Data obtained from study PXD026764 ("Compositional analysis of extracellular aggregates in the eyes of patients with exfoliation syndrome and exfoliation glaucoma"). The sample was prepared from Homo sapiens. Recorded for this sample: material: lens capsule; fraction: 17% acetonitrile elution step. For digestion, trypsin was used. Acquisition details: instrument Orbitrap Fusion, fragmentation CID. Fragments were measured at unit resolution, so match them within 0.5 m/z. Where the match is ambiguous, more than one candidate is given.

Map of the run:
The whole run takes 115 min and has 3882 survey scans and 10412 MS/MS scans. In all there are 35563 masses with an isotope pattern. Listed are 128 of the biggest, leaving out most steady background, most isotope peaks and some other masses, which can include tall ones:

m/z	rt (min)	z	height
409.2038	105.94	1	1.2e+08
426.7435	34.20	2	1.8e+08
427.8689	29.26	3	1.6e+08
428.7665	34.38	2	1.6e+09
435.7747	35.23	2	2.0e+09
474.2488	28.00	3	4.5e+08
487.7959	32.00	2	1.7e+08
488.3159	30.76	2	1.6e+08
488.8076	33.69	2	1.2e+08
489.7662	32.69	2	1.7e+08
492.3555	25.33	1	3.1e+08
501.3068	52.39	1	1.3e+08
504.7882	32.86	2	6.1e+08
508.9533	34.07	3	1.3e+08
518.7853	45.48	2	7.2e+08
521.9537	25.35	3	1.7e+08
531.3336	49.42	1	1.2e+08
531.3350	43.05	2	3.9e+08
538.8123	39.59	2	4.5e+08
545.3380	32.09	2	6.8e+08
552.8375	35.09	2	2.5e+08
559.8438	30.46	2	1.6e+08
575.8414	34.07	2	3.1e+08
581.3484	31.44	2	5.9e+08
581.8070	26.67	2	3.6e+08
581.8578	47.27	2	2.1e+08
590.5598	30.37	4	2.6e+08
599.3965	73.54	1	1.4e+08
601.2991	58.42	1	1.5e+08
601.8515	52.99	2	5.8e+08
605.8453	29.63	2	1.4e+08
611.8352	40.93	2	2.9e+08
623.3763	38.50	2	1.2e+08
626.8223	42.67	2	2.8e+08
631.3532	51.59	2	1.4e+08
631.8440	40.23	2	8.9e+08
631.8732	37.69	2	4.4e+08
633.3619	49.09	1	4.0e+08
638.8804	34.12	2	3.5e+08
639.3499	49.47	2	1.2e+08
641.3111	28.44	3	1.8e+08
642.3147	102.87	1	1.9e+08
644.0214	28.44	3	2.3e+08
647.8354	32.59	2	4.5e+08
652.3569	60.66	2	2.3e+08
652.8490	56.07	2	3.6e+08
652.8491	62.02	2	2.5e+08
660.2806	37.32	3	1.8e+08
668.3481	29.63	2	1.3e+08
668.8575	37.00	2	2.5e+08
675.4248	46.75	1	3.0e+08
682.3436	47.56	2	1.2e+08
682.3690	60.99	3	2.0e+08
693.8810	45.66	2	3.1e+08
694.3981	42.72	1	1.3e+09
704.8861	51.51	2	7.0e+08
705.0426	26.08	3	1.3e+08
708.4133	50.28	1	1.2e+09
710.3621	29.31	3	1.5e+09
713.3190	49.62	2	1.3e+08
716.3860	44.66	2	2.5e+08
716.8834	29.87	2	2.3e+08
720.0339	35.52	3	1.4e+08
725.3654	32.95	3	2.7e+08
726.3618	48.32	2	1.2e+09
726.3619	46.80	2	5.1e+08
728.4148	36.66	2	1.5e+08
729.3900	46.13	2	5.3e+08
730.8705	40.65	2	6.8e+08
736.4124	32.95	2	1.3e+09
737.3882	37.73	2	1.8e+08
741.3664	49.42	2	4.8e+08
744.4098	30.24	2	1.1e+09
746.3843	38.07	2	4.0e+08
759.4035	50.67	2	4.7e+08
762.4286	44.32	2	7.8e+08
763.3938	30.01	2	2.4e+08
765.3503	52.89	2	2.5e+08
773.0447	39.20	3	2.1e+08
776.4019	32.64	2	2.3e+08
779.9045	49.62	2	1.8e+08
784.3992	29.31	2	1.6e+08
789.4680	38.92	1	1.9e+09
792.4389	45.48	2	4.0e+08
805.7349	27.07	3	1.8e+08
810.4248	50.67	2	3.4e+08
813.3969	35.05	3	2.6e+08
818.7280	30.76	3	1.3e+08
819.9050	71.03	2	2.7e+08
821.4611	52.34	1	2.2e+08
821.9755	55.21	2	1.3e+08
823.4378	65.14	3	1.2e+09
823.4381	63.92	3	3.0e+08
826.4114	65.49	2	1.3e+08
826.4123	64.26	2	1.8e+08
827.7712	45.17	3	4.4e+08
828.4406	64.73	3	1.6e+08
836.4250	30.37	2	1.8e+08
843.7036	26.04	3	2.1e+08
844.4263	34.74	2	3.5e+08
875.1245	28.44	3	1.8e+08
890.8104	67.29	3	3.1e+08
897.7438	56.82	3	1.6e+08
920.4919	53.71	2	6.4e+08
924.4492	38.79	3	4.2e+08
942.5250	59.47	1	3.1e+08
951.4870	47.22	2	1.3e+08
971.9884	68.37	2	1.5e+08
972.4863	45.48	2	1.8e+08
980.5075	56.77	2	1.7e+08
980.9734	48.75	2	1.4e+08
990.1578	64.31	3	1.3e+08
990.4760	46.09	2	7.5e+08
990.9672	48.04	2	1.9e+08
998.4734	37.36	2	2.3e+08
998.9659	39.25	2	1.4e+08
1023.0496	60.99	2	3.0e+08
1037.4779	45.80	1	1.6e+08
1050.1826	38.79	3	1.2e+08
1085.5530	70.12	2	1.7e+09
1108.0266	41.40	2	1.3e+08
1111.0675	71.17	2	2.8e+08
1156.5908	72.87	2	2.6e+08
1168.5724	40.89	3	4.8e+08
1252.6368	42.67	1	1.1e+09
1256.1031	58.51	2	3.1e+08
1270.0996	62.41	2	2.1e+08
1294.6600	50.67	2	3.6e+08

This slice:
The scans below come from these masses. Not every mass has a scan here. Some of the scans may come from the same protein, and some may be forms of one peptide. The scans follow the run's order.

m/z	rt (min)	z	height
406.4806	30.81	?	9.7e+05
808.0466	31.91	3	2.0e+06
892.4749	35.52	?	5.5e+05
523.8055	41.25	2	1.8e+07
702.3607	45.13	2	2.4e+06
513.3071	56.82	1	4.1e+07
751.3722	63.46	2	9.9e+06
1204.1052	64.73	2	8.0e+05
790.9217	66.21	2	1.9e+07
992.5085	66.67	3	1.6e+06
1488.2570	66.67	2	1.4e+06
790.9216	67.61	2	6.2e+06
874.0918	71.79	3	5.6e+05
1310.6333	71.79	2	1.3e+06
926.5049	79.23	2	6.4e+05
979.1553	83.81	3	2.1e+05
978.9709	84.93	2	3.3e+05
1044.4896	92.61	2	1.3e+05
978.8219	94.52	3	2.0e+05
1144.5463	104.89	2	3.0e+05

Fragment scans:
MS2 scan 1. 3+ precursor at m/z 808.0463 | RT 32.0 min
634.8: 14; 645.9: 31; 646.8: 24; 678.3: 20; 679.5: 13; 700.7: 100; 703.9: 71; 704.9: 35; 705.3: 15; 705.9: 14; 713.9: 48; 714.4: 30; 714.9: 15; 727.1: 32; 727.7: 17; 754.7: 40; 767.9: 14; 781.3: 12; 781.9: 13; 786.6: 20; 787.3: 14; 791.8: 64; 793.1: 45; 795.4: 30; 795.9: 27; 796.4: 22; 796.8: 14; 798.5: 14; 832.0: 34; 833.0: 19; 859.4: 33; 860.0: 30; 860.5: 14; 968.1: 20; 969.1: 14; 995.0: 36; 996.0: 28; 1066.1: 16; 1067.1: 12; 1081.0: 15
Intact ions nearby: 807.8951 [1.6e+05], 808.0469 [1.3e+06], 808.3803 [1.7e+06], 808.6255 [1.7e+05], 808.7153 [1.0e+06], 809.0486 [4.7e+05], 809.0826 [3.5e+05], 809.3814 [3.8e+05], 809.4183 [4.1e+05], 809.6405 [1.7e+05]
Rank 1: [TMT6plex]-ARDEGSYTC[Carbamidomethyl]SAYQGSQAVSR
Assignment confidence: good, 90%
Protein: Papilin (PAPLN, O95428)
Matched peaks:
678.3,b10²⁺
703.9,y7
704.9,y7 isotope
713.9,b11²⁺
795.4,b12²⁺
832.0,y8
833.0,y8 isotope
859.4,b13²⁺
995.0,y9
996.0,y9 isotope
1066.1,y10
1067.1,y10 isotope

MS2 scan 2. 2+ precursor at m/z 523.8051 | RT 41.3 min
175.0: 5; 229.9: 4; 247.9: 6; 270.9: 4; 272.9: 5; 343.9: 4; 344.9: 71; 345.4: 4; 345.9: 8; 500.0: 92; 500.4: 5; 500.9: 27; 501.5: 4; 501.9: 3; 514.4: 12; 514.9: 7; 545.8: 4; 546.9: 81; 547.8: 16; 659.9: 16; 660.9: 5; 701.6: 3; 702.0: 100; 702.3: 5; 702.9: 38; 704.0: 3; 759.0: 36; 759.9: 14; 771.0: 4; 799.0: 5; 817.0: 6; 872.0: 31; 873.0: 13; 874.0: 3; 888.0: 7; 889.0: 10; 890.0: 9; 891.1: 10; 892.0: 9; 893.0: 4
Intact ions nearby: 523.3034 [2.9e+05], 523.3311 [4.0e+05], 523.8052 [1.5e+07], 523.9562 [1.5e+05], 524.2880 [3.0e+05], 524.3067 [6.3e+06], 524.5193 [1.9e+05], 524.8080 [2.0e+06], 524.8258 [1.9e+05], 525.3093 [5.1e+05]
Rank 1: [TMT6plex]-DSDVLIR
Assignment confidence: fair, 75%
Protein: DNA mismatch repair protein Mlh3 (MLH3, Q9UHC1) (or a close relative), if the peptide is right
Matched peaks:
175.0,y1
270.9,y2-NH3
344.9,b1
500.0,y4
514.4,p-H2O²⁺
546.9,b3
547.8,b3 isotope
702.0,y6
759.0,b5
759.9,b5 isotope
872.0,b6
873.0,b6 isotope

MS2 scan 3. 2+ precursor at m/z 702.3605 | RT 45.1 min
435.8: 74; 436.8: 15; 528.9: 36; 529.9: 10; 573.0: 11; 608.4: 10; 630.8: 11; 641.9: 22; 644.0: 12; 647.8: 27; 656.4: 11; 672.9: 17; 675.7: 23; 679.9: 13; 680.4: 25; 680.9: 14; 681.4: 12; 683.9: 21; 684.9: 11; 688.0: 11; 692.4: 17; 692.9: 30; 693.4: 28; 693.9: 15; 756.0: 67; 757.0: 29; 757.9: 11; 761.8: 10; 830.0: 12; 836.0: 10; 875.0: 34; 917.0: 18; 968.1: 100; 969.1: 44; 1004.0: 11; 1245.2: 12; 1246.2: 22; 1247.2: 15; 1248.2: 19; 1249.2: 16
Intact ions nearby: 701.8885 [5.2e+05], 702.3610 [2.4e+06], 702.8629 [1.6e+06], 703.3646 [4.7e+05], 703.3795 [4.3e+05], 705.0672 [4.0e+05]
Rank 1: [TMT6plex]-GLELNPDTC[Carbamidomethyl]R
Assignment confidence: good, 95%
Protein: Isoform VEGF-B167 of Vascular endothelial growth factor B (VEGFB, P49765-2)
Matched peaks:
435.8,y3
436.8,y3 isotope
528.9,b3
529.9,b3 isotope
630.8,y5-NH3
647.8,y5
692.9,p-H2O²⁺
756.0,b5
757.0,b5 isotope
761.8,y6
875.0,y7
968.1,b7
969.1,b7 isotope
1004.0,y8

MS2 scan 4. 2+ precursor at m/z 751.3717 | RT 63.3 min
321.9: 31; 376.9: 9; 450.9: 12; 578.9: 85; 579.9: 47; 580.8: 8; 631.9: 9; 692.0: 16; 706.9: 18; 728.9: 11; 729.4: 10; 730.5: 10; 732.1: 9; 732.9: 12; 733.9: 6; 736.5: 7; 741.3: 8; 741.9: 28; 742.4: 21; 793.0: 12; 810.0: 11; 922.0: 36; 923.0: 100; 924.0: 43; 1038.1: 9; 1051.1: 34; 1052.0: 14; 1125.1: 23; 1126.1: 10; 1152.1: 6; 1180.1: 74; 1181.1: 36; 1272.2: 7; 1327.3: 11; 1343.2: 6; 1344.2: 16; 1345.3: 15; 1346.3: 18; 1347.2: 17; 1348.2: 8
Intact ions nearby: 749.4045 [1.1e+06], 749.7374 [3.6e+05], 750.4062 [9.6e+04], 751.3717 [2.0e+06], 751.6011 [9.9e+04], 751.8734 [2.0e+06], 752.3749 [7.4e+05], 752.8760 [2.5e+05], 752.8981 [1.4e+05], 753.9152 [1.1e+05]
Rank 1: [TMT6plex]-FSDLTEEEFR
Assignment confidence: firm, 99%
Protein: Cathepsin F (CTSF, Q9UBX1)
Matched peaks:
321.9,y2
376.9,b1
450.9,y3
578.9,b3
692.0,b4
741.9,p-H2O²⁺
793.0,b5 or y6-NH3
810.0,y6
922.0,b6
923.0,y7
924.0,y7 isotope
1038.1,y8
1051.1,b7
1052.0,b7 isotope
1125.1,y9
1126.1,y9 isotope
1152.1,a8
1180.1,b8
1181.1,b8 isotope
1327.3,b9

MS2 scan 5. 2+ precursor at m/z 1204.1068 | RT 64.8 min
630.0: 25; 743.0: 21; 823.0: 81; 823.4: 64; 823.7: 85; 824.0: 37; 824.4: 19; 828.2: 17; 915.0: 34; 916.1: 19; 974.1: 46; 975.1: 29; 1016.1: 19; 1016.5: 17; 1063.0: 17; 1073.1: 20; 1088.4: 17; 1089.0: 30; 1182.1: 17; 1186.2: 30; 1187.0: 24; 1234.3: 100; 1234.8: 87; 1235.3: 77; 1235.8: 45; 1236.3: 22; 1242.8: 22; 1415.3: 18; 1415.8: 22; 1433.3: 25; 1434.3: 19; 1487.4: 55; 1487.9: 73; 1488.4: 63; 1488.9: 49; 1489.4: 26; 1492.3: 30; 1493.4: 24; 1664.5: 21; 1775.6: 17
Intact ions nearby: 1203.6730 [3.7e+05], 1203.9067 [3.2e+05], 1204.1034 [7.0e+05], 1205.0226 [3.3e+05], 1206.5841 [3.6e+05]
Rank 1: [TMT6plex]-SLAELGDC[Carbamidomethyl]NEDLEQVEK[TMT6plex]
Assignment confidence: good, 90%
Protein: Spondin-1 (SPON1, Q9HCB6)
Matched peaks:
630.0,b4
743.0,b5
915.0,b7
916.1,b7 isotope
974.1,y6
975.1,y6 isotope
1415.3,b11-H2O
1433.3,b11
1434.3,b11 isotope
1492.3,y10
1493.4,y10 isotope
1664.5,y12
1775.6,a14

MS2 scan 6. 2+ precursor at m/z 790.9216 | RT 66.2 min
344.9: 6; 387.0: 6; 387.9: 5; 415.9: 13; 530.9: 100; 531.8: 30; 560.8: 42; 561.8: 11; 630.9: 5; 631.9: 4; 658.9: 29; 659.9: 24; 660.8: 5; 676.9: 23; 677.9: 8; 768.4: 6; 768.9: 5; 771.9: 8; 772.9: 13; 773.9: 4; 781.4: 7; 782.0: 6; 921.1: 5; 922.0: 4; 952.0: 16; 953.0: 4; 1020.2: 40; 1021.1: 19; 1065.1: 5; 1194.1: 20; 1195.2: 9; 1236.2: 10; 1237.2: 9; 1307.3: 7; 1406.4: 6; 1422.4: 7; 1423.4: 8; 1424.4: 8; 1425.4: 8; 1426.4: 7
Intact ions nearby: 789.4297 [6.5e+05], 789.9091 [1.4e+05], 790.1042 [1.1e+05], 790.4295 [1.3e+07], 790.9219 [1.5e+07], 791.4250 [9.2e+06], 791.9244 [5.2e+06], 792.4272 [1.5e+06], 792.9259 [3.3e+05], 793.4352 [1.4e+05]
Rank 1: [TMT6plex]-DTDVEYLEIVR
Assignment confidence: firm, 99%
Protein: Leucine-rich glioma-inactivated protein 1 (LGI1, O95970)
Matched peaks:
344.9,b1
387.0,y3
560.8,b3
561.8,b3 isotope
921.1,y7
952.0,b6
953.0,b6 isotope
1020.2,y8
1021.1,y8 isotope
1065.1,b7
1194.1,b8
1195.2,b8 isotope
1236.2,y10
1237.2,y10 isotope
1307.3,b9
1406.4,b10

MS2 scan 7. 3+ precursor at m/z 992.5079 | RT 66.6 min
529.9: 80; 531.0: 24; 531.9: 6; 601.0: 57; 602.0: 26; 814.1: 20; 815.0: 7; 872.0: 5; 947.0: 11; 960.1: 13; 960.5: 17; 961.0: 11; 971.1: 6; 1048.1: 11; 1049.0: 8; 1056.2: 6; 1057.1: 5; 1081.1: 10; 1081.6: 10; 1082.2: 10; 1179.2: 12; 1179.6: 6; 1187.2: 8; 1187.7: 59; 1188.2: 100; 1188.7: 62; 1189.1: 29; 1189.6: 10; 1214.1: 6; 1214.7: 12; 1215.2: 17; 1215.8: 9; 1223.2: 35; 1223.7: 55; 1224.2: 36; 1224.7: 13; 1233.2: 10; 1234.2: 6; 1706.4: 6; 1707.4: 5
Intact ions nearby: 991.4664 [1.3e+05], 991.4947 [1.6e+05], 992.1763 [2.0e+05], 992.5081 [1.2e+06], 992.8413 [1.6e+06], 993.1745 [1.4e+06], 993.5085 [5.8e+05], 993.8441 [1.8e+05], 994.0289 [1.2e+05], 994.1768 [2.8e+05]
Rank 1: [TMT6plex]-EEMSQLTGQNSGDVN[Deamidated]VEINVAPGK[TMT6plex]
Assignment confidence: tentative, 45%
Runners-up: [TMT6plex]-EEMSQLTGQN[Deamidated]SGDVNVEINVAPGK[TMT6plex] (speculative, 20%); [TMT6plex]-EEMSQLTGQ[Deamidated]NSGDVNVEINVAPGK[TMT6plex] (speculative, 5%)
The fragments leave the site open.
Protein: Keratin, type I cytoskeletal 9 (KRT9, P35527) (or a close relative), a common contaminant, if the peptide is right
Matched peaks for the leading candidate:
529.9,y3
531.0,y3 isotope
601.0,y4
602.0,y4 isotope
814.1,y6
815.0,y6 isotope
872.0,y15²⁺
947.0,b6
960.5,b16²⁺
1048.1,b7
1049.0,b7 isotope
1056.2,y8
1081.6,b18²⁺
1188.2,b20²⁺
1214.1,b21-H2O²⁺
1215.2,b9-H2O
1223.7,b21²⁺
1233.2,b9
1234.2,b9 isotope

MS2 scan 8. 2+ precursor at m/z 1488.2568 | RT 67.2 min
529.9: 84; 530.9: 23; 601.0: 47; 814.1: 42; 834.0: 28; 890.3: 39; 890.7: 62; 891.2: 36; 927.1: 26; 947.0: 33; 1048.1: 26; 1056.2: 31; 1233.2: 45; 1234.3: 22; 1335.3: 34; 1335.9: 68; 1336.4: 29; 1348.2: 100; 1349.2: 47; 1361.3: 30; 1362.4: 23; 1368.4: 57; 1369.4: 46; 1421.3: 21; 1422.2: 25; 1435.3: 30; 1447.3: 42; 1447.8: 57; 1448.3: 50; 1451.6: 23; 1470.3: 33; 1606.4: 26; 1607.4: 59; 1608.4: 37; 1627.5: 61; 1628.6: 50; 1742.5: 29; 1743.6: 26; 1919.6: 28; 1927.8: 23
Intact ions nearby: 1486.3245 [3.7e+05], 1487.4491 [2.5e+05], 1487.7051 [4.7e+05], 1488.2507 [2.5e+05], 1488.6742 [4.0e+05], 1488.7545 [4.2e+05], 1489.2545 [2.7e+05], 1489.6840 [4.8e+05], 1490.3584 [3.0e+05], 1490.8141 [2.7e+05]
Rank 1: [TMT6plex]-EEMSQLTGQN[Deamidated]SGDVNVEINVAPGK[TMT6plex]
Assignment confidence: fair, 75%
Runners-up: [TMT6plex]-EEMSQLTGQ[Deamidated]NSGDVNVEINVAPGK[TMT6plex] (speculative, 15%); [TMT6plex]-EEMSQLTGQNSGDVN[Deamidated]VEINVAPGK[TMT6plex] (speculative, 10%)
The fragments leave the site open.
Protein: Keratin, type I cytoskeletal 9 (KRT9, P35527) (or a close relative), a common contaminant
Matched peaks for the leading candidate:
529.9,y3
530.9,y3 isotope
601.0,y4
814.1,y6
834.0,b5
927.1,y7
947.0,b6
1048.1,b7
1056.2,y8
1233.2,b9
1234.3,b9 isotope
1348.2,b10
1349.2,b10 isotope
1368.4,y11
1369.4,y11 isotope
1435.3,b11
1607.4,b13
1608.4,b13 isotope
1627.5,y14
1628.6,y14 isotope
1742.5,y15
1743.6,y15 isotope
1919.6,b16
1927.8,y17

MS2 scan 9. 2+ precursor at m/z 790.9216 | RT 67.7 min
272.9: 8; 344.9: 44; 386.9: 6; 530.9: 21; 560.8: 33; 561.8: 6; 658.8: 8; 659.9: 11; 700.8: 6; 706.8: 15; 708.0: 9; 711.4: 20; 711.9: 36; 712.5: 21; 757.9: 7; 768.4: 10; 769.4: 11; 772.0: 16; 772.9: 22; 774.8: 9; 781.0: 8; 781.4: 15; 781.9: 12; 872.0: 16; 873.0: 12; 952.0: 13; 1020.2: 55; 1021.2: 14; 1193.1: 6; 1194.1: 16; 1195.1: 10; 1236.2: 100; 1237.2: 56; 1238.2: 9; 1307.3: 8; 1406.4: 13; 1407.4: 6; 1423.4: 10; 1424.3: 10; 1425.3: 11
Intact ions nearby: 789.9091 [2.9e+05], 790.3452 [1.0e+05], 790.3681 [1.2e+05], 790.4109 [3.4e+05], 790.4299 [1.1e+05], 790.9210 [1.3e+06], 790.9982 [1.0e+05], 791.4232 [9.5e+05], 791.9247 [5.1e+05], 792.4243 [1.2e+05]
Same precursor as scan 6, but 2 min later. Recurring here: scan 6's b3, b6, b8, b9, b10, y3, y8 and y10.
Rank 1: [TMT6plex]-DTDVEYLEIVR
Assignment confidence: good, 95%
Protein: Leucine-rich glioma-inactivated protein 1 (LGI1, O95970)
Matched peaks:
344.9,b1
386.9,y3
560.8,b3
561.8,b3 isotope
659.9,b4
781.4,p-H2O²⁺
952.0,b6
1020.2,y8
1021.2,y8 isotope
1194.1,b8
1195.1,b8 isotope
1236.2,y10
1237.2,y10 isotope
1307.3,b9
1406.4,b10
1407.4,b10 isotope

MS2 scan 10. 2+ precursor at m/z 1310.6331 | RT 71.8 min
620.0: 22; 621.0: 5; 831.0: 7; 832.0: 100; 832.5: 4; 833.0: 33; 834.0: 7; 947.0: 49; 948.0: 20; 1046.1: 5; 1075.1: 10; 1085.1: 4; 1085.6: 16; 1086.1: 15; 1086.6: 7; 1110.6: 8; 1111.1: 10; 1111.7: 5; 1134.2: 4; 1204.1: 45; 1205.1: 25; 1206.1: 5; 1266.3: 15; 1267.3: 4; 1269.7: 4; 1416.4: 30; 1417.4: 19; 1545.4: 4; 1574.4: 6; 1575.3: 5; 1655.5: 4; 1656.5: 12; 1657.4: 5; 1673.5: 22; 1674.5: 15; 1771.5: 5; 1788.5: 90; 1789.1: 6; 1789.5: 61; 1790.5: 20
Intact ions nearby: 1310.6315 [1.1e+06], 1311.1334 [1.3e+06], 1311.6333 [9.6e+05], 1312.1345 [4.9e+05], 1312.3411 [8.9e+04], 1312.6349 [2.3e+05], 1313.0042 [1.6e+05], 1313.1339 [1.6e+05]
Rank 1: [TMT6plex]-QWQC[Carbamidomethyl]DQEPC[Carbamidomethyl]LVDPDMIK[TMT6plex]
Assignment confidence: good, 95%
Protein: Tubulointerstitial nephritis antigen-like (TINAGL1, Q9GZM7)
Matched peaks:
620.0,y3
621.0,y3 isotope
832.0,b4 or y5
947.0,b5 or y6
1046.1,y7
1075.1,b6
1204.1,b7
1205.1,b7 isotope
1416.4,y10
1417.4,y10 isotope
1545.4,y11
1574.4,b10
1575.3,b10 isotope
1656.5,b11-NH3 or y12-NH3
1673.5,y12 or b11
1788.5,y13

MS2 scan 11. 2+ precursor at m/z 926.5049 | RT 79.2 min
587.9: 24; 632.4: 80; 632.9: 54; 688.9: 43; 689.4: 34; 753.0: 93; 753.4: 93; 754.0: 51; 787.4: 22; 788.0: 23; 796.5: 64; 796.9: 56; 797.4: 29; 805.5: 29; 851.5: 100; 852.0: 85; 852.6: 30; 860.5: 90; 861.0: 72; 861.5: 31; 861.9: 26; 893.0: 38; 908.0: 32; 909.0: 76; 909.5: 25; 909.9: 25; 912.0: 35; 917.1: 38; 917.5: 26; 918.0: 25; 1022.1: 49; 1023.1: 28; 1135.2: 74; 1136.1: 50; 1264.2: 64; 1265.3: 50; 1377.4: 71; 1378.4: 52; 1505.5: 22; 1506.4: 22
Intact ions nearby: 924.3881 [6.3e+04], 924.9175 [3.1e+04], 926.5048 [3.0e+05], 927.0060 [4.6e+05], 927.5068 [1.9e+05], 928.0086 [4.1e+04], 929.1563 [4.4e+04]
Rank 1: [TMT6plex]-HGVQELEIELQSQL
Assignment confidence: firm, 99%
Protein: Keratin, type I cytoskeletal 9 (KRT9, P35527) (or a close relative), a common contaminant
Matched peaks:
587.9,y5
893.0,b6
917.1,p-H2O²⁺
1022.1,b7
1023.1,b7 isotope
1135.2,b8
1136.1,b8 isotope
1264.2,b9
1265.3,b9 isotope
1377.4,b10
1378.4,b10 isotope
1505.5,b11
1506.4,b11 isotope

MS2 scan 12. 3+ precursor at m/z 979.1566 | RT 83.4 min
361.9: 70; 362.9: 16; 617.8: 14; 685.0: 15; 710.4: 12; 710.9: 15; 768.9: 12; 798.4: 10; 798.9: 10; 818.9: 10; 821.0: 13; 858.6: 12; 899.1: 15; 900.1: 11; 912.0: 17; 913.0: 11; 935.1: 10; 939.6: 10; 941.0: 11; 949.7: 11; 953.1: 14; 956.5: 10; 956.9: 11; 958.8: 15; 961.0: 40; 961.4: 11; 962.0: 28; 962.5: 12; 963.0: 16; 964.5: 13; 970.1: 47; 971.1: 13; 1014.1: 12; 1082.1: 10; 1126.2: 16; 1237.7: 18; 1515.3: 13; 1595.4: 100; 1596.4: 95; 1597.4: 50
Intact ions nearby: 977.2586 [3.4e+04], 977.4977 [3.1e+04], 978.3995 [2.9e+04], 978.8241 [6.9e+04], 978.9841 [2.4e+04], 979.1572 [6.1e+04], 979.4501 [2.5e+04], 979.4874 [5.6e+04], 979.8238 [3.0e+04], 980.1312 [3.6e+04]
Rank 1: [TMT6plex]-EAFC[Carbamidomethyl]ESEFAVN[Deamidated]GIVHDVDVLGAGIR via the M+1 peak
Assignment confidence: tentative, 50%
Protein: UPF0450 protein C17orf58 (C17orf58, Q2M2W7), if the peptide is right
Matched peaks:
685.0,y7
710.9,y14²⁺
899.1,y9
900.1,y9 isotope
935.1,b6-H2O
953.1,b6
961.0,b15²⁺
1014.1,y10
1082.1,b7

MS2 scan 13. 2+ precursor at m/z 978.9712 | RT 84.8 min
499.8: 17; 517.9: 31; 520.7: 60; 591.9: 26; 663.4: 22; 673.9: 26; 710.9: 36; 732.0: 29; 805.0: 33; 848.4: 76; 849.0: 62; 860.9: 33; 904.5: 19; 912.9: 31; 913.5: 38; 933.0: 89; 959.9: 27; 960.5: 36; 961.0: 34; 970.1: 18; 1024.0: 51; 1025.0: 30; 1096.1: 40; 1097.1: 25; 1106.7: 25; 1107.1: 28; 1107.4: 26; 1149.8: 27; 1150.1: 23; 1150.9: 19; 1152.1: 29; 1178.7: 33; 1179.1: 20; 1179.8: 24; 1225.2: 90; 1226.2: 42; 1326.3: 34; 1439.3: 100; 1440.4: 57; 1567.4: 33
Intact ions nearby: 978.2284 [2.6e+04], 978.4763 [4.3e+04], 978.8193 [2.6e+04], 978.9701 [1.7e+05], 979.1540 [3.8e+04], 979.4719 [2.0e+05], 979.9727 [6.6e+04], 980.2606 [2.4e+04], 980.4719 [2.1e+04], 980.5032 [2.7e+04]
Rank 1: [TMT6plex]-SDLEMQYETLQEEL
Assignment confidence: firm, 99%
Protein: Keratin, type I cytoskeletal 9 (KRT9, P35527) (or a close relative), a common contaminant
Matched peaks:
499.8,y4-H2O
517.9,y4
673.9,b4
732.0,y6
805.0,b5
933.0,b6
1024.0,y8
1025.0,y8 isotope
1096.1,b7
1097.1,b7 isotope
1152.1,y9
1225.2,b8
1226.2,b8 isotope
1326.3,b9
1439.3,b10
1440.4,b10 isotope
1567.4,b11

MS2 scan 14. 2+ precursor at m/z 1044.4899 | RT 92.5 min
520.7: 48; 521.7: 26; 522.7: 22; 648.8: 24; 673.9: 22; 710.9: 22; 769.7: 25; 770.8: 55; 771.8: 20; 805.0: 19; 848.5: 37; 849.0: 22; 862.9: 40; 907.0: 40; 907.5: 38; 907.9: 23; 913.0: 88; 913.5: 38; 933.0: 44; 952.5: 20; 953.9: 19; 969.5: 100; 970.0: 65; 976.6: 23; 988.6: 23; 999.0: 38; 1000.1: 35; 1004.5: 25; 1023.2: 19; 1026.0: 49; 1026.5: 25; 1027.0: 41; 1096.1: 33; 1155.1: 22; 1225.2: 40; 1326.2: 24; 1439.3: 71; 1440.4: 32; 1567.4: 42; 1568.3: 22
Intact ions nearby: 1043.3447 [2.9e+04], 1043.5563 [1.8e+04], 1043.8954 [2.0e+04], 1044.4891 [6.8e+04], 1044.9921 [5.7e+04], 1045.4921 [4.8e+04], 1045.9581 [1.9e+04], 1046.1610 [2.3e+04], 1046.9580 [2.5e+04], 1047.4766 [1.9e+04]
Against scan 13, this peptide measures about 131.04 Da heavier. Shared peaks include scan 13's b4, b5, b6, b7, b8, b9, b10 and b11. Moved by the same mass: scan 13's y4 to 648.8 (y5 here), y8 to 1155.1 (y9 here).
Rank 1: [TMT6plex]-SDLEMQYETLQEELM
Assignment confidence: firm, 99%
Protein: Keratin, type I cytoskeletal 9 (KRT9, P35527) (or a close relative), a common contaminant
Matched peaks:
648.8,y5
673.9,b4
805.0,b5
933.0,b6
1096.1,b7
1155.1,y9
1225.2,b8
1326.2,b9
1439.3,b10
1440.4,b10 isotope
1567.4,b11
1568.3,b11 isotope

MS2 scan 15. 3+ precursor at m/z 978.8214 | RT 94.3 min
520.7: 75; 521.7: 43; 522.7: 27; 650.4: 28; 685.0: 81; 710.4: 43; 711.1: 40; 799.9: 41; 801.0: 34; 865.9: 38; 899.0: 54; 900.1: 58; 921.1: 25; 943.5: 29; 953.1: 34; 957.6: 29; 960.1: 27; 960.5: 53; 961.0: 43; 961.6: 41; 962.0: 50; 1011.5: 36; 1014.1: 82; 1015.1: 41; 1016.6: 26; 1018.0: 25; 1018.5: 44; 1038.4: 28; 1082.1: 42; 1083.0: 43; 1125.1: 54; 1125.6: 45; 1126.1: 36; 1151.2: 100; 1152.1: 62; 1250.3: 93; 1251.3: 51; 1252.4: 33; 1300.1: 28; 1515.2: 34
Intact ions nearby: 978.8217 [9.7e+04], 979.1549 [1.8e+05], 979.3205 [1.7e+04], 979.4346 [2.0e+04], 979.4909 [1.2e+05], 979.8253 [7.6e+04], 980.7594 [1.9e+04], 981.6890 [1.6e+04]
Rank 1: [TMT6plex]-EAFC[Carbamidomethyl]ESEFAVN[Deamidated]GIVHDVDVLGAGIR
Assignment confidence: fair, 65%
Protein: UPF0450 protein C17orf58 (C17orf58, Q2M2W7), if the peptide is right
Matched peaks:
650.4,b9²⁺
685.0,y7
711.1,y14²⁺
865.9,b5
953.1,b6
960.5,b15²⁺
1014.1,y10
1015.1,y10 isotope
1018.5,b16²⁺
1082.1,b7
1125.1,b18²⁺
1151.2,y11
1152.1,y11 isotope
1250.3,y12
1251.3,y12 isotope
1300.1,b9

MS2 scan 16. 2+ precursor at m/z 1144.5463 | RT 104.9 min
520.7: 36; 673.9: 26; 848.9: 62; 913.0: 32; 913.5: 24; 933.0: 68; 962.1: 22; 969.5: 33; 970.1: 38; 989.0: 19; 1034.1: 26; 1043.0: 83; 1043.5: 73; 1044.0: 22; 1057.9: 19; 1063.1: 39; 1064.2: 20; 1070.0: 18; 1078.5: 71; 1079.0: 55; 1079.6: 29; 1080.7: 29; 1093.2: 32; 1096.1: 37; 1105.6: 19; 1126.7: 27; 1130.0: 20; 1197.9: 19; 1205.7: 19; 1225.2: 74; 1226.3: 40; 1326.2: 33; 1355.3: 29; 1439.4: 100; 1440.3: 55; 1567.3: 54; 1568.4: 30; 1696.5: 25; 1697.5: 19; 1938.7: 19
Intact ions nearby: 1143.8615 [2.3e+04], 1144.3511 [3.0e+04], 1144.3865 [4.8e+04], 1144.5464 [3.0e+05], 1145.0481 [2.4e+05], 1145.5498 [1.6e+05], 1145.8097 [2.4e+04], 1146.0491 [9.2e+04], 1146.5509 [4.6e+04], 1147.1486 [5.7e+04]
Relative to scan 14, this peptide measures about 200.11 Da heavier. Shared peaks include that scan's b6, b7, b8, b9, b10 and b11. Moved by the same mass: scan 14's y5 to 848.9 (y7 here), y9 to 1355.3 (y11 here).
Rank 1: [TMT6plex]-SDLEMQYETLQEELM[Oxidation]AL
Assignment confidence: firm, 99%
Protein: Keratin, type I cytoskeletal 9 (KRT9, P35527) (or a close relative), a common contaminant
Matched peaks:
848.9,y7
933.0,b6
962.1,y8
1063.1,y9
1064.2,y9 isotope
1079.0,b7-NH3
1096.1,b7
1225.2,b8
1226.3,b8 isotope
1326.2,b9
1355.3,y11
1439.4,b10
1440.3,b10 isotope
1567.3,b11
1568.4,b11 isotope
1696.5,b12
1697.5,b12 isotope
1938.7,b14

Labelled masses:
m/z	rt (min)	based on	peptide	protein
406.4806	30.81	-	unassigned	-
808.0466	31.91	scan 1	[TMT6plex]-ARDEGSYTC[Carbamidomethyl]SAYQGSQAVSR	PAPLN
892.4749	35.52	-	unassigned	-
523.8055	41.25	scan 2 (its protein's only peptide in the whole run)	[TMT6plex]-DSDVLIR (uncertain)	MLH3 (or a close relative), if the peptide is right (rests on one peptide)
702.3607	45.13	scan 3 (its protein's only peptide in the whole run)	[TMT6plex]-GLELNPDTC[Carbamidomethyl]R	VEGFB (rests on one peptide)
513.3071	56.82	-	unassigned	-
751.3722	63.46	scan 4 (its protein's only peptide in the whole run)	[TMT6plex]-FSDLTEEEFR	CTSF (rests on one peptide)
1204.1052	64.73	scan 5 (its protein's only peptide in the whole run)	[TMT6plex]-SLAELGDC[Carbamidomethyl]NEDLEQVEK[TMT6plex]	SPON1 (rests on one peptide)
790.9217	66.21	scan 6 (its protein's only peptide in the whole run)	[TMT6plex]-DTDVEYLEIVR	LGI1 (rests on one peptide)
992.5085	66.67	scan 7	[TMT6plex]-EEMSQLTGQNSGDVN[Deamidated]VEINVAPGK[TMT6plex] (only a guess)	KRT9 (or a close relative), a contaminant, if the peptide is right
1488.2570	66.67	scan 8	[TMT6plex]-EEMSQLTGQN[Deamidated]SGDVNVEINVAPGK[TMT6plex] (site uncertain)	KRT9 (or a close relative), a contaminant
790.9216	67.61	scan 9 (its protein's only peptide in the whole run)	[TMT6plex]-DTDVEYLEIVR	LGI1 (rests on one peptide)
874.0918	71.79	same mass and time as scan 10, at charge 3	[TMT6plex]-QWQC[Carbamidomethyl]DQEPC[Carbamidomethyl]LVDPDMIK[TMT6plex]	TINAGL1
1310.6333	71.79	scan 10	[TMT6plex]-QWQC[Carbamidomethyl]DQEPC[Carbamidomethyl]LVDPDMIK[TMT6plex]	TINAGL1
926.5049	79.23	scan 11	[TMT6plex]-HGVQELEIELQSQL	KRT9 (or a close relative), a contaminant
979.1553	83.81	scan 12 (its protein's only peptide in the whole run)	[TMT6plex]-EAFC[Carbamidomethyl]ESEFAVN[Deamidated]GIVHDVDVLGAGIR via the M+1 peak (uncertain)	C17orf58, if the peptide is right (rests on one peptide)
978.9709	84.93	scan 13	[TMT6plex]-SDLEMQYETLQEEL	KRT9 (or a close relative), a contaminant
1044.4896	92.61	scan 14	[TMT6plex]-SDLEMQYETLQEELM	KRT9 (or a close relative), a contaminant
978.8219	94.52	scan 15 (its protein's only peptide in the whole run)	[TMT6plex]-EAFC[Carbamidomethyl]ESEFAVN[Deamidated]GIVHDVDVLGAGIR (uncertain)	C17orf58, if the peptide is right (rests on one peptide)
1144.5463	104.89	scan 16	[TMT6plex]-SDLEMQYETLQEELM[Oxidation]AL	KRT9 (or a close relative), a contaminant

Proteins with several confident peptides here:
- Scans 8, 11, 13, 14 and 16: 5 peptides of Keratin, type I cytoskeletal 9 (KRT9, P35527), a common contaminant. These scans cover residues 272-288, 294-317 and 375-388 of its 623 residues. Scan 7 may belong here too.